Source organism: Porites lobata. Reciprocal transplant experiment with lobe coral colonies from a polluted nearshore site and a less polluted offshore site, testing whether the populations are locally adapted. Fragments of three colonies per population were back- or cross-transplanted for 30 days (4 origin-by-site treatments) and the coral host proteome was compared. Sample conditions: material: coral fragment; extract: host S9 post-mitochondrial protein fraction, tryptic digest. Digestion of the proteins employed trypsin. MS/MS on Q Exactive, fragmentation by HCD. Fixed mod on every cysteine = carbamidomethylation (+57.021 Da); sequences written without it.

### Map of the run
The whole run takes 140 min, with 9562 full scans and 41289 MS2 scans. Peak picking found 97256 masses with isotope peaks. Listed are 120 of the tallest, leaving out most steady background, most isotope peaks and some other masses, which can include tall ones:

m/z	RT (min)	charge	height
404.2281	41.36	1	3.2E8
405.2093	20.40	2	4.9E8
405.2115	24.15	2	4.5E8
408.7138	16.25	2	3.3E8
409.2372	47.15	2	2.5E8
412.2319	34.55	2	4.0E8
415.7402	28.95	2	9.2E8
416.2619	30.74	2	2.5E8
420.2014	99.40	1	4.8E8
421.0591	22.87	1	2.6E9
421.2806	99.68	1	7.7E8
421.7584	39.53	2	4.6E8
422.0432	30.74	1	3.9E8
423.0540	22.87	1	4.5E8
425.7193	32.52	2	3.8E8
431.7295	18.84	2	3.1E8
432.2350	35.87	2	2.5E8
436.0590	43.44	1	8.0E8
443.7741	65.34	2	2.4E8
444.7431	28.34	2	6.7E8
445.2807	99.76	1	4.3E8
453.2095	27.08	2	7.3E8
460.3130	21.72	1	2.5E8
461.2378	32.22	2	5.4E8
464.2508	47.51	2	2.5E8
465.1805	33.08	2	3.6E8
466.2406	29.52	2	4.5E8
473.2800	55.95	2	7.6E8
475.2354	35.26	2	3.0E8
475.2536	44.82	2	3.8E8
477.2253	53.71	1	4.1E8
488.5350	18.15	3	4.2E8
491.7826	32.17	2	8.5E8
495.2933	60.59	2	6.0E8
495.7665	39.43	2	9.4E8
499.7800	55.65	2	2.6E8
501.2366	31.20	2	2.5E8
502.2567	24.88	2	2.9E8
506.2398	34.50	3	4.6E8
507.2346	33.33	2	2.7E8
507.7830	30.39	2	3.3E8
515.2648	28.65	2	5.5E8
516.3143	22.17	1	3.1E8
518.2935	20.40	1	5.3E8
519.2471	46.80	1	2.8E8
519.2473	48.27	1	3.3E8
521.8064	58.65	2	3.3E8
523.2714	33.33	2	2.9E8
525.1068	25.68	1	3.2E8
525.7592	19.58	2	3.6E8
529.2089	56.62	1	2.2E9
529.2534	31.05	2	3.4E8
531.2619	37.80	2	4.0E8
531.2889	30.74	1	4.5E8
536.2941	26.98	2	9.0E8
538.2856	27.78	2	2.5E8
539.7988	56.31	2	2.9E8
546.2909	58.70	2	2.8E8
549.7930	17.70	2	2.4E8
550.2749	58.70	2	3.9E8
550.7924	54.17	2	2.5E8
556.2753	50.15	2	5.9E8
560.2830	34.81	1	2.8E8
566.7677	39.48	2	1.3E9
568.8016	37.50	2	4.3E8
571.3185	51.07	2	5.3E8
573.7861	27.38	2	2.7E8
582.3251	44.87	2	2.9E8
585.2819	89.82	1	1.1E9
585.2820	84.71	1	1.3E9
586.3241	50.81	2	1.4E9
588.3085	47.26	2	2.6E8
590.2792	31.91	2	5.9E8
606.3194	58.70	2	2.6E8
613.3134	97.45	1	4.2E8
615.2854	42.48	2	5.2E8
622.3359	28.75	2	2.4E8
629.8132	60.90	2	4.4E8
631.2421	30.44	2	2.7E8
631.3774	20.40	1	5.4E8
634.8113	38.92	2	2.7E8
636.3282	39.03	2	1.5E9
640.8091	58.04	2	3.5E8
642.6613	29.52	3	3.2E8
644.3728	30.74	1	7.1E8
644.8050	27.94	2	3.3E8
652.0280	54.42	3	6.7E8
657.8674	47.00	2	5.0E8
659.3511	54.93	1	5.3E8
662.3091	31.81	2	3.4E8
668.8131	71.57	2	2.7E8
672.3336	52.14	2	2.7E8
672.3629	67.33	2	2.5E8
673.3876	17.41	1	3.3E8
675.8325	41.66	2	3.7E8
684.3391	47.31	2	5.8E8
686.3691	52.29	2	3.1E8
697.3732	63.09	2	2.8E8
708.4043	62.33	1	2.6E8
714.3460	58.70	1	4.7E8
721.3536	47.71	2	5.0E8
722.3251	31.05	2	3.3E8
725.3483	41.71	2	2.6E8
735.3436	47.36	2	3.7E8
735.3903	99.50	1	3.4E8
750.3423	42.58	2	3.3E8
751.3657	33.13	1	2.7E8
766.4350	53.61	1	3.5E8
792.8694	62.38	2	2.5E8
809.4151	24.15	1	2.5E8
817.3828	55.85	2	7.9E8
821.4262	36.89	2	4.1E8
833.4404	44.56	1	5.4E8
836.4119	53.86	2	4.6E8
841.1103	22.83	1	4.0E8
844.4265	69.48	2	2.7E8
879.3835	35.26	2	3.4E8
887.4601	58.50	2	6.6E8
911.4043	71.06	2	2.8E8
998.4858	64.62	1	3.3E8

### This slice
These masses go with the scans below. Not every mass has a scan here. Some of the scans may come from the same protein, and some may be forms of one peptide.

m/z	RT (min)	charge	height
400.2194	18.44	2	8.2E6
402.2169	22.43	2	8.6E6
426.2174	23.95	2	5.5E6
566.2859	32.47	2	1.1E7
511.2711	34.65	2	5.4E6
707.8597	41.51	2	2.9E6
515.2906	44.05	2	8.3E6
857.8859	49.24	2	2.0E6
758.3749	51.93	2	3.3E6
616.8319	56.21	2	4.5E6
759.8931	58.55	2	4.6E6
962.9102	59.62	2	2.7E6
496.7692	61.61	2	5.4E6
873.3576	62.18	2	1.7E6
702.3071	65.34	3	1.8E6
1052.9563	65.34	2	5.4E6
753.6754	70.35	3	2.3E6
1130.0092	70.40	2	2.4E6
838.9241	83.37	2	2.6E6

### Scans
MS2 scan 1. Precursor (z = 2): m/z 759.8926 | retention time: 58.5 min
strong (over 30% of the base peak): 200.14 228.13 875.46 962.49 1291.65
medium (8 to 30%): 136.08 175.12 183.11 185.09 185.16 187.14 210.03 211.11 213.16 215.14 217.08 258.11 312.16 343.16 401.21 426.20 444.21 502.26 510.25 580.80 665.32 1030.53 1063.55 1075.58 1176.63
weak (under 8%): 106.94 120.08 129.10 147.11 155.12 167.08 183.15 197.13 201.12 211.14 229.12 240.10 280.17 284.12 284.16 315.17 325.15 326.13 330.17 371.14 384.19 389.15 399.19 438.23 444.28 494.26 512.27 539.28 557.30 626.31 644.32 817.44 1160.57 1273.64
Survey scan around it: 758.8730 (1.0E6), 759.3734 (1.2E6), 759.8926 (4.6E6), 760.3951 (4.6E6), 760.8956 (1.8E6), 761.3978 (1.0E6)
Best match: NLDTLSPIYTPER, probability 0.99
Protein: TOM1-like protein 2 (PLOB_00035321, A0ABN8MW19)
Fragment matches:
* 175.12 = y1
* 401.21 = y3
* 502.26 = y4
* 665.32 = y5
* 875.46 = y7
* 438.23 = y7++
* 962.49 = y8
* 1075.58 = y9
* 1176.63 = y10
* 1291.65 = y11
* 228.13 = b2
* 343.16 = b3
* 444.21 = b4
* 557.30 = b5
* 644.32 = b6
* 384.19 = y3-NH3
* 1273.64 = y11-H2O
* 211.11 = b2-NH3
* 325.15 = b3-H2O
* 326.13 = b3-NH3
* 426.20 = b4-H2O
* 539.28 = b5-H2O
* 626.31 = b6-H2O
* 200.14 = a2
* 315.17 = a3
* 167.08 = internal-SP-H2O
* 183.11 = internal-LS-H2O
* 183.15 = internal-PI-CO
* 185.09 = internal-SP
* 187.14 = internal-TL-CO
* 197.13 = internal-TL-H2O
* 201.12 = internal-LS
* 211.14 = internal-PI
* 215.14 = internal-TL
* 217.08 = internal-DT
* 229.12 = internal-LD
* 312.16 = internal-LDT-H2O
* 330.17 = internal-LDT
* 136.08 = Y immonium

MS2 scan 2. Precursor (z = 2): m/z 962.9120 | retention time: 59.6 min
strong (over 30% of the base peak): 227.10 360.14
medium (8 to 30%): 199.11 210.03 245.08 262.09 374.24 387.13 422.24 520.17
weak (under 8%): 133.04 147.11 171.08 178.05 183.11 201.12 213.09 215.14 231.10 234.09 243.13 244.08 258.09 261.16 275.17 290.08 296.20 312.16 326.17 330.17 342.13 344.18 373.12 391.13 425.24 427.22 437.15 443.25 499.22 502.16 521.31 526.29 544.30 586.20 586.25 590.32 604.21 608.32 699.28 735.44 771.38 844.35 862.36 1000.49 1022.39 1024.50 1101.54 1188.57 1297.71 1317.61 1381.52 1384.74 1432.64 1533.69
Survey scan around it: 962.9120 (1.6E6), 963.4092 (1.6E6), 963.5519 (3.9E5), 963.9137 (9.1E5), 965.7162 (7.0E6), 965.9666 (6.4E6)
Best match: CTETDESTTQYWFGAK isolated at M+1, probability 0.99
Protein: Uncharacterized protein (PLOB_00048453, A0ABN8PZ03)
Fragment matches:
* 147.11 = y1
* 275.17 = y3
* 422.24 = y4
* 608.32 = y5
* 771.38 = y6
* 1000.49 = y8
* 1101.54 = y9
* 1188.57 = y10
* 1317.61 = y11
* 1432.64 = y12
* 1533.69 = y13
* 262.09 = b2
* 391.13 = b3
* 201.12 = y2-NH3
* 244.08 = b2-H2O
* 373.12 = b3-H2O
* 133.04 = a1
* 234.09 = a2

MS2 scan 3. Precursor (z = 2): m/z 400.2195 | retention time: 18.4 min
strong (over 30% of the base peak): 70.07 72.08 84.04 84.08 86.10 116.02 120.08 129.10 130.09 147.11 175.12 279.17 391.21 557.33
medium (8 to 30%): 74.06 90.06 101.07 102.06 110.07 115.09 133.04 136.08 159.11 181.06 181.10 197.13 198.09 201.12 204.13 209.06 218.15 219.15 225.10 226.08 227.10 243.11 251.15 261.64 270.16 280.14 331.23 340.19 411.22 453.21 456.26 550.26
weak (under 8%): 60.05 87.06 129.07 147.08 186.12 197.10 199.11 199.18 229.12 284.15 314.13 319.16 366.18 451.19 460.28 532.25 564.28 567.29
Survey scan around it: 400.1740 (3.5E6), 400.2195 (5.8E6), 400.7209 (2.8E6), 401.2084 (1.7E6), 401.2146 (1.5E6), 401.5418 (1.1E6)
Best match: QNPELAK, probability 0.85 / another sequence or form, probability 0.15
Protein: Uncharacterized protein (PLOB_00048453, A0ABN8PZ03)
Fragment matches:
* 147.11 = y1
* 218.15 = y2
* 331.23 = y3
* 460.28 = y4
* 557.33 = y5
* 279.17 = y5++
* 243.11 = b2
* 129.10 = y1-H2O
* 130.09 = y1-NH3
* 201.12 = y2-NH3
* 270.16 = y5-H2O++
* 225.10 = b2-H2O
* 226.08 = b2-NH3
* 451.19 = b4-H2O
* 564.28 = b5-H2O
* 101.07 = a1
* 391.21 = p-H2O++
* 199.11 = internal-PE-CO
* 227.10 = internal-PE
* 340.19 = internal-PEL
* 411.22 = internal-PELA
* 70.07 = P immonium
* 84.04 = E-H2O immonium
* 84.08 = K-NH3 immonium
* 86.10 = L/I immonium
* 87.06 = N immonium
* 102.06 = E immonium

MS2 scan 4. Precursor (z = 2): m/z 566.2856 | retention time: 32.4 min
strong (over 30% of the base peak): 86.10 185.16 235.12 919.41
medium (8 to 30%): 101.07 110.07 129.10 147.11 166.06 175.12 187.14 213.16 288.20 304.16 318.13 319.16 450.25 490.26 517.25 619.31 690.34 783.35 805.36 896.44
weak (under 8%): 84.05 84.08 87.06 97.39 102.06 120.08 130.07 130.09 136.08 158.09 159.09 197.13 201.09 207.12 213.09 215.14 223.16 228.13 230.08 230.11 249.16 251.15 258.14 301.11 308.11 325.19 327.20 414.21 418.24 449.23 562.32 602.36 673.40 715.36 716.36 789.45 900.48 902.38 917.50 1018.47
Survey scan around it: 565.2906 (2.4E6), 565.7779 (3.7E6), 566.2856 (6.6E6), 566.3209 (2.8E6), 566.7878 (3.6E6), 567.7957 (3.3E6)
Best match: IVNDAESDLR, probability 0.99
Protein: Phosphoserine aminotransferase (PLOB_00025238, A0ABN8MY67)
Fragment matches:
* 175.12 = y1
* 288.20 = y2
* 490.26 = y4
* 619.31 = y5
* 690.34 = y6
* 805.36 = y7
* 919.41 = y8
* 1018.47 = y9
* 213.16 = b2
* 327.20 = b3
* 158.09 = y1-NH3
* 902.38 = y8-NH3
* 185.16 = a2
* 201.09 = internal-AE
* 230.08 = internal-ND
* 301.11 = internal-NDA
* 84.05 = E-H2O immonium
* 86.10 = L/I immonium
* 87.06 = N immonium
* 102.06 = E immonium

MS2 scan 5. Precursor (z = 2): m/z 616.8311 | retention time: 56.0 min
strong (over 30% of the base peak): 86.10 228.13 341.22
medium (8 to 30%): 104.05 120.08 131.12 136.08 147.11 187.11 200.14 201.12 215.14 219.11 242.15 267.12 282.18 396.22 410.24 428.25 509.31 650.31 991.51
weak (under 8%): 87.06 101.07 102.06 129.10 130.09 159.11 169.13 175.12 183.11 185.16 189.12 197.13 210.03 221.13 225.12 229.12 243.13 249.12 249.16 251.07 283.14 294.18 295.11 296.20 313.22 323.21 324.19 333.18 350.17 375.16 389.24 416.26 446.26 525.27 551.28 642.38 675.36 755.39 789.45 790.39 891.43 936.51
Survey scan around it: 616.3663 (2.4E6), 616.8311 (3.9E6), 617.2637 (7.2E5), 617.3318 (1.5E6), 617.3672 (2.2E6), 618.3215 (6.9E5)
Best match: ELLNIPENYK, probability 0.90
Protein: Phosphoserine aminotransferase (PLOB_00025238, A0ABN8MY67)
Fragment matches:
* 147.11 = y1
* 650.31 = y5
* 243.13 = b2
* 129.10 = y1-H2O
* 130.09 = y1-NH3
* 225.12 = b2-H2O
* 102.06 = a1
* 215.14 = a2
* 341.22 = internal-LLN
* 86.10 = L/I immonium
* 87.06 = N immonium
* 136.08 = Y immonium

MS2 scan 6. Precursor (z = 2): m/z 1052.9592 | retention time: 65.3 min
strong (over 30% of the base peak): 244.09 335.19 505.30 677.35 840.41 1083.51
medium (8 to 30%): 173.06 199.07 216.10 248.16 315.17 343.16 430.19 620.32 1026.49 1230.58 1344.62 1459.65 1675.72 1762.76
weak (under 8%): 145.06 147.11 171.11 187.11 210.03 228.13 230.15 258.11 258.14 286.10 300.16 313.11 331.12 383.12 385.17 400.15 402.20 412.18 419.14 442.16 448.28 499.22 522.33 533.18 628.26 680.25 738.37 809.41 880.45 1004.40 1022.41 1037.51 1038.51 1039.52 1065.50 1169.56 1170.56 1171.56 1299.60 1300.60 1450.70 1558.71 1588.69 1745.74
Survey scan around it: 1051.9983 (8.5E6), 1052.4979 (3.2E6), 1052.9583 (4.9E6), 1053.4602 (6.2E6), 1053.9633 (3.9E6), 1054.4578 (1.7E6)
Best match: DGAVSSEDNFGWYGDGLSTK, probability 0.99
Protein: Uncharacterized protein (PLOB_00048453, A0ABN8PZ03)
Fragment matches:
* 147.11 = y1
* 248.16 = y2
* 335.19 = y3
* 448.28 = y4
* 505.30 = y5
* 620.32 = y6
* 677.35 = y7
* 840.41 = y8
* 1026.49 = y9
* 1083.51 = y10
* 1230.58 = y11
* 1344.62 = y12
* 1459.65 = y13
* 1588.69 = y14
* 1675.72 = y15
* 1762.76 = y16
* 173.06 = b2
* 244.09 = b3
* 343.16 = b4
* 430.19 = b5
* 1022.41 = b10
* 230.15 = y2-H2O
* 1065.50 = y10-H2O
* 1745.74 = y16-NH3
* 412.18 = b5-H2O
* 499.22 = b6-H2O
* 628.26 = b7-H2O
* 1004.40 = b10-H2O
* 145.06 = a2
* 216.10 = a3
* 315.17 = a4
* 402.20 = a5
* 171.11 = internal-AV
* 187.11 = internal-VS
* 228.13 = internal-GAV
* 258.14 = internal-AVS
* 419.14 = internal-SSED

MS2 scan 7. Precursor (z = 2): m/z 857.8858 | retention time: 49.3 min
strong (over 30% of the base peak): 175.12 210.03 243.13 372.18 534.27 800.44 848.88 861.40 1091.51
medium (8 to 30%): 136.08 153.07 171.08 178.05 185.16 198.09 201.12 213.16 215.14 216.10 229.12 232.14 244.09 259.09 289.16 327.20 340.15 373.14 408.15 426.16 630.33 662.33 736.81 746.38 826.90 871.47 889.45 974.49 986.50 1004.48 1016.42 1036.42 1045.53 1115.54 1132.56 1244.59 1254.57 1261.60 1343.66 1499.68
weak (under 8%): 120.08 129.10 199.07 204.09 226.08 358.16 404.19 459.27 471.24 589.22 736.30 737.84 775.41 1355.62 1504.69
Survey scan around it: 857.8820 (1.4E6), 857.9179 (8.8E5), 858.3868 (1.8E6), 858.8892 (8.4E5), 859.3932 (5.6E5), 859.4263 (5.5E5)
Best match: QSGSTYSDNLQPFDR, probability 0.99
Protein: TOM1-like protein 2 (PLOB_00035321, A0ABN8MW19)
Fragment matches:
* 175.12 = y1
* 534.27 = y4
* 662.33 = y5
* 775.41 = y6
* 889.45 = y7
* 1004.48 = y8
* 1091.51 = y9
* 1254.57 = y10
* 1355.62 = y11
* 1499.68 = y13
* 216.10 = b2
* 198.09 = b2-H2O
* 199.07 = b2-NH3
* 1036.42 = b10-NH3
* 848.88 = p-H2O++
* 120.08 = F immonium
* 136.08 = Y immonium

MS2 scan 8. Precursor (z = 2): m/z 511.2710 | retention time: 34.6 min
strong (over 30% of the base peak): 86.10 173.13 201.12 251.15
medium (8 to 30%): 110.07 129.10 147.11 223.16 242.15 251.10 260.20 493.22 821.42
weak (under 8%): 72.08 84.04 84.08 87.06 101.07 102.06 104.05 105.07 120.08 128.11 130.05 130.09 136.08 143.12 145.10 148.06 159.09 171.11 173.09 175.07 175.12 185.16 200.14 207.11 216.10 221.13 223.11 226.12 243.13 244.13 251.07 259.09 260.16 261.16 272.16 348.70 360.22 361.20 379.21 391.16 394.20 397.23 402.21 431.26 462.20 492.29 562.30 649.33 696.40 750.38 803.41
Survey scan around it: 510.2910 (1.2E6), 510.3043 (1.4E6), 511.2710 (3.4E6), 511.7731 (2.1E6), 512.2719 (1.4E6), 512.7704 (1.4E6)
Best match: SIATSMAVNK, probability 0.99
Protein: TOM1-like protein 2 (PLOB_00035321, A0ABN8MW19)
Fragment matches:
* 147.11 = y1
* 261.16 = y2
* 360.22 = y3
* 431.26 = y4
* 562.30 = y5
* 649.33 = y6
* 750.38 = y7
* 821.42 = y8
* 201.12 = b2
* 272.16 = b3
* 129.10 = y1-H2O
* 130.09 = y1-NH3
* 244.13 = y2-NH3
* 803.41 = y8-H2O
* 402.21 = y8-H2O++
* 173.13 = a2
* 143.12 = internal-AV-CO
* 145.10 = internal-AT-CO
* 171.11 = internal-AV
* 173.09 = internal-AT
* 391.16 = internal-ATSM
* 72.08 = V immonium
* 84.08 = K-NH3 immonium
* 86.10 = L/I immonium
* 87.06 = N immonium
* 104.05 = M immonium

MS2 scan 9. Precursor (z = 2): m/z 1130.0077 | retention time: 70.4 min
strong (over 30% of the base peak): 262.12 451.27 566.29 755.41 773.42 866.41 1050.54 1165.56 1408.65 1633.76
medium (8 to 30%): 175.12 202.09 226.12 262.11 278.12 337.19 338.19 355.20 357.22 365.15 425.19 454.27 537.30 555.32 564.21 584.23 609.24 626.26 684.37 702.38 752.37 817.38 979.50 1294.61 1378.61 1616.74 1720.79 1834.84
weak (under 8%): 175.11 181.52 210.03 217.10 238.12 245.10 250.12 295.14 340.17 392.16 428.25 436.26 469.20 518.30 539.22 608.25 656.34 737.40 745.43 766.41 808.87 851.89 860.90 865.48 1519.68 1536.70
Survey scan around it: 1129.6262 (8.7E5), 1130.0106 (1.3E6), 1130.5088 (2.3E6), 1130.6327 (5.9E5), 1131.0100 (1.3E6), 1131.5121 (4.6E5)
Best match: FNYNSPQNEDALNWDLYR, probability 0.99
Protein: Uncharacterized protein (PLOB_00048453, A0ABN8PZ03)
Fragment matches:
* 175.12 = y1
* 451.27 = y3
* 566.29 = y4
* 752.37 = y5
* 866.41 = y6
* 979.50 = y7
* 1050.54 = y8
* 1165.56 = y9
* 1294.61 = y10
* 1408.65 = y11
* 1536.70 = y12
* 1633.76 = y13
* 817.38 = y13++
* 1720.79 = y14
* 860.90 = y14++
* 1834.84 = y15
* 425.19 = b3
* 539.22 = b4
* 626.26 = b5
* 1519.68 = y12-NH3
* 1616.74 = y13-NH3
* 808.87 = y13-NH3++
* 851.89 = y14-H2O++
* 608.25 = b5-H2O
* 469.20 = internal-PQNE
* 584.23 = internal-PQNED

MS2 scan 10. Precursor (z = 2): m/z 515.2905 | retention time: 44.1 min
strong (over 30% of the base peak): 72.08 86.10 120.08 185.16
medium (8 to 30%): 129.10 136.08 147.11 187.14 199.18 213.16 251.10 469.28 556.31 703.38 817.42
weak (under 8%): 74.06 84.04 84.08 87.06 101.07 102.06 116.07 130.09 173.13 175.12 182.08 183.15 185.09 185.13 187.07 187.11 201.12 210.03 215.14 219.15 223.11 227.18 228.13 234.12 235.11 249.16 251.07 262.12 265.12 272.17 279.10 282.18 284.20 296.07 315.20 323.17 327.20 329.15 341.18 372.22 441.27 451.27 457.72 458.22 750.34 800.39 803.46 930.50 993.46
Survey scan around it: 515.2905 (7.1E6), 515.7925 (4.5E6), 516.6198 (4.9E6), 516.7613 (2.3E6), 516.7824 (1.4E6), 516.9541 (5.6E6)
Best match: VLNFSPGPAK, probability 0.99
Protein: Phosphoserine aminotransferase (PLOB_00025238, A0ABN8MY67)
Fragment matches:
* 147.11 = y1
* 315.20 = y3
* 372.22 = y4
* 469.28 = y5
* 556.31 = y6
* 703.38 = y7
* 817.42 = y8
* 930.50 = y9
* 213.16 = b2
* 327.20 = b3
* 129.10 = y1-H2O
* 130.09 = y1-NH3
* 201.12 = y2-NH3
* 800.39 = y8-NH3
* 185.16 = a2
* 185.09 = internal-SP
* 228.13 = internal-LN
* 234.12 = internal-NF-CO
* 235.11 = internal-FS
* 262.12 = internal-NF
* 323.17 = internal-PGPA
* 72.08 = V immonium
* 84.08 = K-NH3 immonium
* 86.10 = L/I immonium
* 87.06 = N immonium
* 120.08 = F immonium

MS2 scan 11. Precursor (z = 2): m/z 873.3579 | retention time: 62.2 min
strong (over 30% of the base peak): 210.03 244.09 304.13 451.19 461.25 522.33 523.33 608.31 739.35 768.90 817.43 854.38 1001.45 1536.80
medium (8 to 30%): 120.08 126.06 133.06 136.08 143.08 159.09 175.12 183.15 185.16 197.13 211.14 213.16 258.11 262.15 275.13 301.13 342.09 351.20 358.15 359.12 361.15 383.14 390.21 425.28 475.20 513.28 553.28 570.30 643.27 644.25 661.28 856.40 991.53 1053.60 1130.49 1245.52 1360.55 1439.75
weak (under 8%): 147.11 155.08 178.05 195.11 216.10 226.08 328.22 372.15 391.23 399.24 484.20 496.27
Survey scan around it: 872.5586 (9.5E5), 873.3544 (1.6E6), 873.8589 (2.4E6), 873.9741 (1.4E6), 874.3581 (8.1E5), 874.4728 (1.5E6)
Best match: AADQDDEFDMFAQSR, probability 0.99
Protein: TOM1-like protein 2 (PLOB_00035321, A0ABN8MW19)
Fragment matches:
* 175.12 = y1
* 262.15 = y2
* 390.21 = y3
* 461.25 = y4
* 608.31 = y5
* 739.35 = y6
* 854.38 = y7
* 1001.45 = y8
* 1130.49 = y9
* 1245.52 = y10
* 1360.55 = y11
* 143.08 = b2
* 258.11 = b3
* 359.12 = internal-DQD
* 120.08 = F immonium

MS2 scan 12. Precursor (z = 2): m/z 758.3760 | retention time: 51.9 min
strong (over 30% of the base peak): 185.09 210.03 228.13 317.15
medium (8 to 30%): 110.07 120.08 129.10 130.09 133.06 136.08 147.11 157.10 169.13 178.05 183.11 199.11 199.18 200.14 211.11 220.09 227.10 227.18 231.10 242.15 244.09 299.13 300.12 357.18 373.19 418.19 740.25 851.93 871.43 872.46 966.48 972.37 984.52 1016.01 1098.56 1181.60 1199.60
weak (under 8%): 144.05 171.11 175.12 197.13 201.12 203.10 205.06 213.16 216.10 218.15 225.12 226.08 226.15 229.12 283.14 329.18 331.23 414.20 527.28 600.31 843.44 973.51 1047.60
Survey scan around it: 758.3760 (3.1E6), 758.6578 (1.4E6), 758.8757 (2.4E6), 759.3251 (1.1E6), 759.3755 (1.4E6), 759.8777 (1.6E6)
Best match: LNEYTLHINTPSN, probability 0.99
Protein: Uncharacterized protein (PLOB_00048453, A0ABN8PZ03)
Fragment matches:
* 133.06 = y1
* 220.09 = y2
* 317.15 = y3
* 418.19 = y4
* 228.13 = b2
* 357.18 = b3
* 871.43 = b7
* 984.52 = b8
* 1098.56 = b9
* 1199.60 = b10
* 600.31 = b10++
* 299.13 = y3-H2O
* 300.12 = y3-NH3
* 211.11 = b2-NH3
* 1181.60 = b10-H2O
* 200.14 = a2
* 329.18 = a3
* 843.44 = a7
* 157.10 = internal-PS-CO
* 171.11 = internal-TP-CO
* 185.09 = internal-PS
* 199.11 = internal-TP
* 216.10 = internal-NT
* 226.08 = internal-NE-H2O
* 244.09 = internal-NE
* 110.07 = H immonium
* 136.08 = Y immonium

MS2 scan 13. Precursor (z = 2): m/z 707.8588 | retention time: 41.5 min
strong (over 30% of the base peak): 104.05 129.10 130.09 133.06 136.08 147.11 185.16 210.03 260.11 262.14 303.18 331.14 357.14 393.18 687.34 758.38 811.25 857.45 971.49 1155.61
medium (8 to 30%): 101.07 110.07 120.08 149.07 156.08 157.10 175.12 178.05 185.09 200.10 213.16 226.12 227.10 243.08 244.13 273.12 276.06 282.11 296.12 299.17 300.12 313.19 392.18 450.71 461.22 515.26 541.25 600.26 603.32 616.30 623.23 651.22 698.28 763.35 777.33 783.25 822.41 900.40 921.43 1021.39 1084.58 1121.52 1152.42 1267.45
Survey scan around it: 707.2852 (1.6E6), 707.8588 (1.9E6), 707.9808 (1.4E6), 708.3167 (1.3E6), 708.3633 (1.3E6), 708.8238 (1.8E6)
Best match: MQALNVAATPDQR, probability 0.99
Protein: TOM1-like protein 2 (PLOB_00035321, A0ABN8MW19)
Fragment matches:
* 175.12 = y1
* 303.18 = y2
* 515.26 = y4
* 616.30 = y5
* 687.34 = y6
* 758.38 = y7
* 857.45 = y8
* 971.49 = y9
* 1084.58 = y10
* 1155.61 = y11
* 260.11 = b2
* 331.14 = b3
* 243.08 = b2-NH3
* 541.25 = b5-NH3
* 226.12 = internal-AAT-H2O
* 244.13 = internal-AAT
* 299.17 = internal-ALN
* 313.19 = internal-QAL
* 101.07 = Q immonium
* 104.05 = M immonium

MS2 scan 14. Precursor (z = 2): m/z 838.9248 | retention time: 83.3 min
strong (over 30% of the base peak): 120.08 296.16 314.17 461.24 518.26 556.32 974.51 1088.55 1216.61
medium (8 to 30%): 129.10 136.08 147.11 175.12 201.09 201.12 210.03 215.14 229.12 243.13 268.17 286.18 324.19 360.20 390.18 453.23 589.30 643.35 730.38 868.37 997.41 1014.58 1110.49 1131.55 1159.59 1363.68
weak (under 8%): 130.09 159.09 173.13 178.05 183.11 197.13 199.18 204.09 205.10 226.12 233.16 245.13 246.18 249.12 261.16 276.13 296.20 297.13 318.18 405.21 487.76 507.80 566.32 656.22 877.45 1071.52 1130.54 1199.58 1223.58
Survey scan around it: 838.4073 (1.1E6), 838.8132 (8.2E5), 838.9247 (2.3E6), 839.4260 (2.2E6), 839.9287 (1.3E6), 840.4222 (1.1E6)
Best match: [+42.0106]-ASLFGANPFSSPVGQR, probability 0.99
Protein: TOM1-like protein 2 (PLOB_00035321, A0ABN8MW19)
Fragment matches:
* 175.12 = y1
* 360.20 = y3
* 556.32 = y5
* 643.35 = y6
* 730.38 = y7
* 877.45 = y8
* 974.51 = y9
* 487.76 = y9++
* 1088.55 = y10
* 1159.59 = y11
* 1216.61 = y12
* 1363.68 = y13
* 201.09 = b2
* 314.17 = b3
* 461.24 = b4
* 518.26 = b5
* 589.30 = b6
* 1071.52 = y10-NH3
* 1199.58 = y12-NH3
* 296.16 = b3-H2O
* 286.18 = a3
* 173.13 = internal-SL-CO
* 183.11 = internal-SL-H2O
* 197.13 = internal-PV
* 201.12 = internal-SL
* 205.10 = internal-FG
* 233.16 = internal-LF-CO
* 245.13 = internal-PF
* 261.16 = internal-LF
* 276.13 = internal-FGA
* 318.18 = internal-LFG
* 390.18 = internal-FGAN
* 405.21 = internal-SLFG
* 120.08 = F immonium

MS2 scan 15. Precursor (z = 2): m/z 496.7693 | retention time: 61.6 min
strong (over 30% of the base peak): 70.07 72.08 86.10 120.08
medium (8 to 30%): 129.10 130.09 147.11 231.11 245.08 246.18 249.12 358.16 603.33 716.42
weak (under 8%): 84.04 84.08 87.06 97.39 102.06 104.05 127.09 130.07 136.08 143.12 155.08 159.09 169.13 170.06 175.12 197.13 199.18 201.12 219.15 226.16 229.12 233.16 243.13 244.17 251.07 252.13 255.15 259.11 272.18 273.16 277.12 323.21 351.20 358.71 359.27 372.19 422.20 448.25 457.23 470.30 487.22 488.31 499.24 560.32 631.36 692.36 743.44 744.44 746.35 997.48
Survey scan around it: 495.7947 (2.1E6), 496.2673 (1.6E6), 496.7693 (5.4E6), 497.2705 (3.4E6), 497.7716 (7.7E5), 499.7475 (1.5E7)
Best match: EFLDEIVK, probability 0.95
Protein: TOM1-like protein 2 (PLOB_00035321, A0ABN8MW19)
Fragment matches:
* 147.11 = y1
* 246.18 = y2
* 359.27 = y3
* 488.31 = y4
* 603.33 = y5
* 716.42 = y6
* 358.71 = y6++
* 277.12 = b2
* 129.10 = y1-H2O
* 130.09 = y1-NH3
* 470.30 = y4-H2O
* 259.11 = b2-H2O
* 372.19 = b3-H2O
* 487.22 = b4-H2O
* 102.06 = a1
* 249.12 = a2
* 201.12 = internal-LD-CO
* 229.12 = internal-LD
* 243.13 = internal-EI
* 245.08 = internal-DE
* 358.16 = internal-LDE
* 457.23 = internal-DEIV
* 72.08 = V immonium
* 84.04 = E-H2O immonium
* 84.08 = K-NH3 immonium
* 86.10 = L/I immonium
* 120.08 = F immonium

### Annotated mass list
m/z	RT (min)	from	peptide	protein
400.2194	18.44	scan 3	QNPELAK	Uncharacterized protein (A0ABN8PZ03)
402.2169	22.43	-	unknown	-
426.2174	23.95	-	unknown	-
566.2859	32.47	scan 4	IVNDAESDLR	Phosphoserine aminotransferase (A0ABN8MY67)
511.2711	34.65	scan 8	SIATSMAVNK	TOM1-like protein 2 (A0ABN8MW19)
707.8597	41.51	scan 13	MQALNVAATPDQR	TOM1-like protein 2 (A0ABN8MW19)
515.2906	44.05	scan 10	VLNFSPGPAK	Phosphoserine aminotransferase (A0ABN8MY67)
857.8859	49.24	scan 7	QSGSTYSDNLQPFDR	TOM1-like protein 2 (A0ABN8MW19)
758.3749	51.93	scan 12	LNEYTLHINTPSN	Uncharacterized protein (A0ABN8PZ03)
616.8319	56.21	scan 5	ELLNIPENYK	Phosphoserine aminotransferase (A0ABN8MY67)
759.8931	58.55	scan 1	NLDTLSPIYTPER	TOM1-like protein 2 (A0ABN8MW19)
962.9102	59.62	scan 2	CTETDESTTQYWFGAK isolated at M+1	Uncharacterized protein (A0ABN8PZ03)
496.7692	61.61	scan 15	EFLDEIVK	TOM1-like protein 2 (A0ABN8MW19)
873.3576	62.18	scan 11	AADQDDEFDMFAQSR	TOM1-like protein 2 (A0ABN8MW19)
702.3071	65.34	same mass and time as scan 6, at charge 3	DGAVSSEDNFGWYGDGLSTK	Uncharacterized protein (A0ABN8PZ03)
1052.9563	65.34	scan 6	DGAVSSEDNFGWYGDGLSTK	Uncharacterized protein (A0ABN8PZ03)
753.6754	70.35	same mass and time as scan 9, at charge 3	FNYNSPQNEDALNWDLYR	Uncharacterized protein (A0ABN8PZ03)
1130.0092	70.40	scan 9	FNYNSPQNEDALNWDLYR	Uncharacterized protein (A0ABN8PZ03)
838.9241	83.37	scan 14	[+42.0106]-ASLFGANPFSSPVGQR	TOM1-like protein 2 (A0ABN8MW19)

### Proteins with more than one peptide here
- Scans 1, 7, 8, 11, 13, 14 and 15: 7 peptides of TOM1-like protein 2 (PLOB_00035321, A0ABN8MW19). These scans cover residues 2-17, 94-101, 155-167, 396-423 and 432-456 of its 545 residues.
- Scans 2, 3, 6, 9 and 12: 5 peptides of Uncharacterized protein (PLOB_00048453, A0ABN8PZ03). These scans cover residues 24-30, 91-108, 183-195, 202-221 and 224-239 of its 240 residues.
- Scans 4, 5 and 10: 3 peptides of Phosphoserine aminotransferase (PLOB_00025238, A0ABN8MY67). These scans cover residues 624-633 and 669-688 of its 953 residues.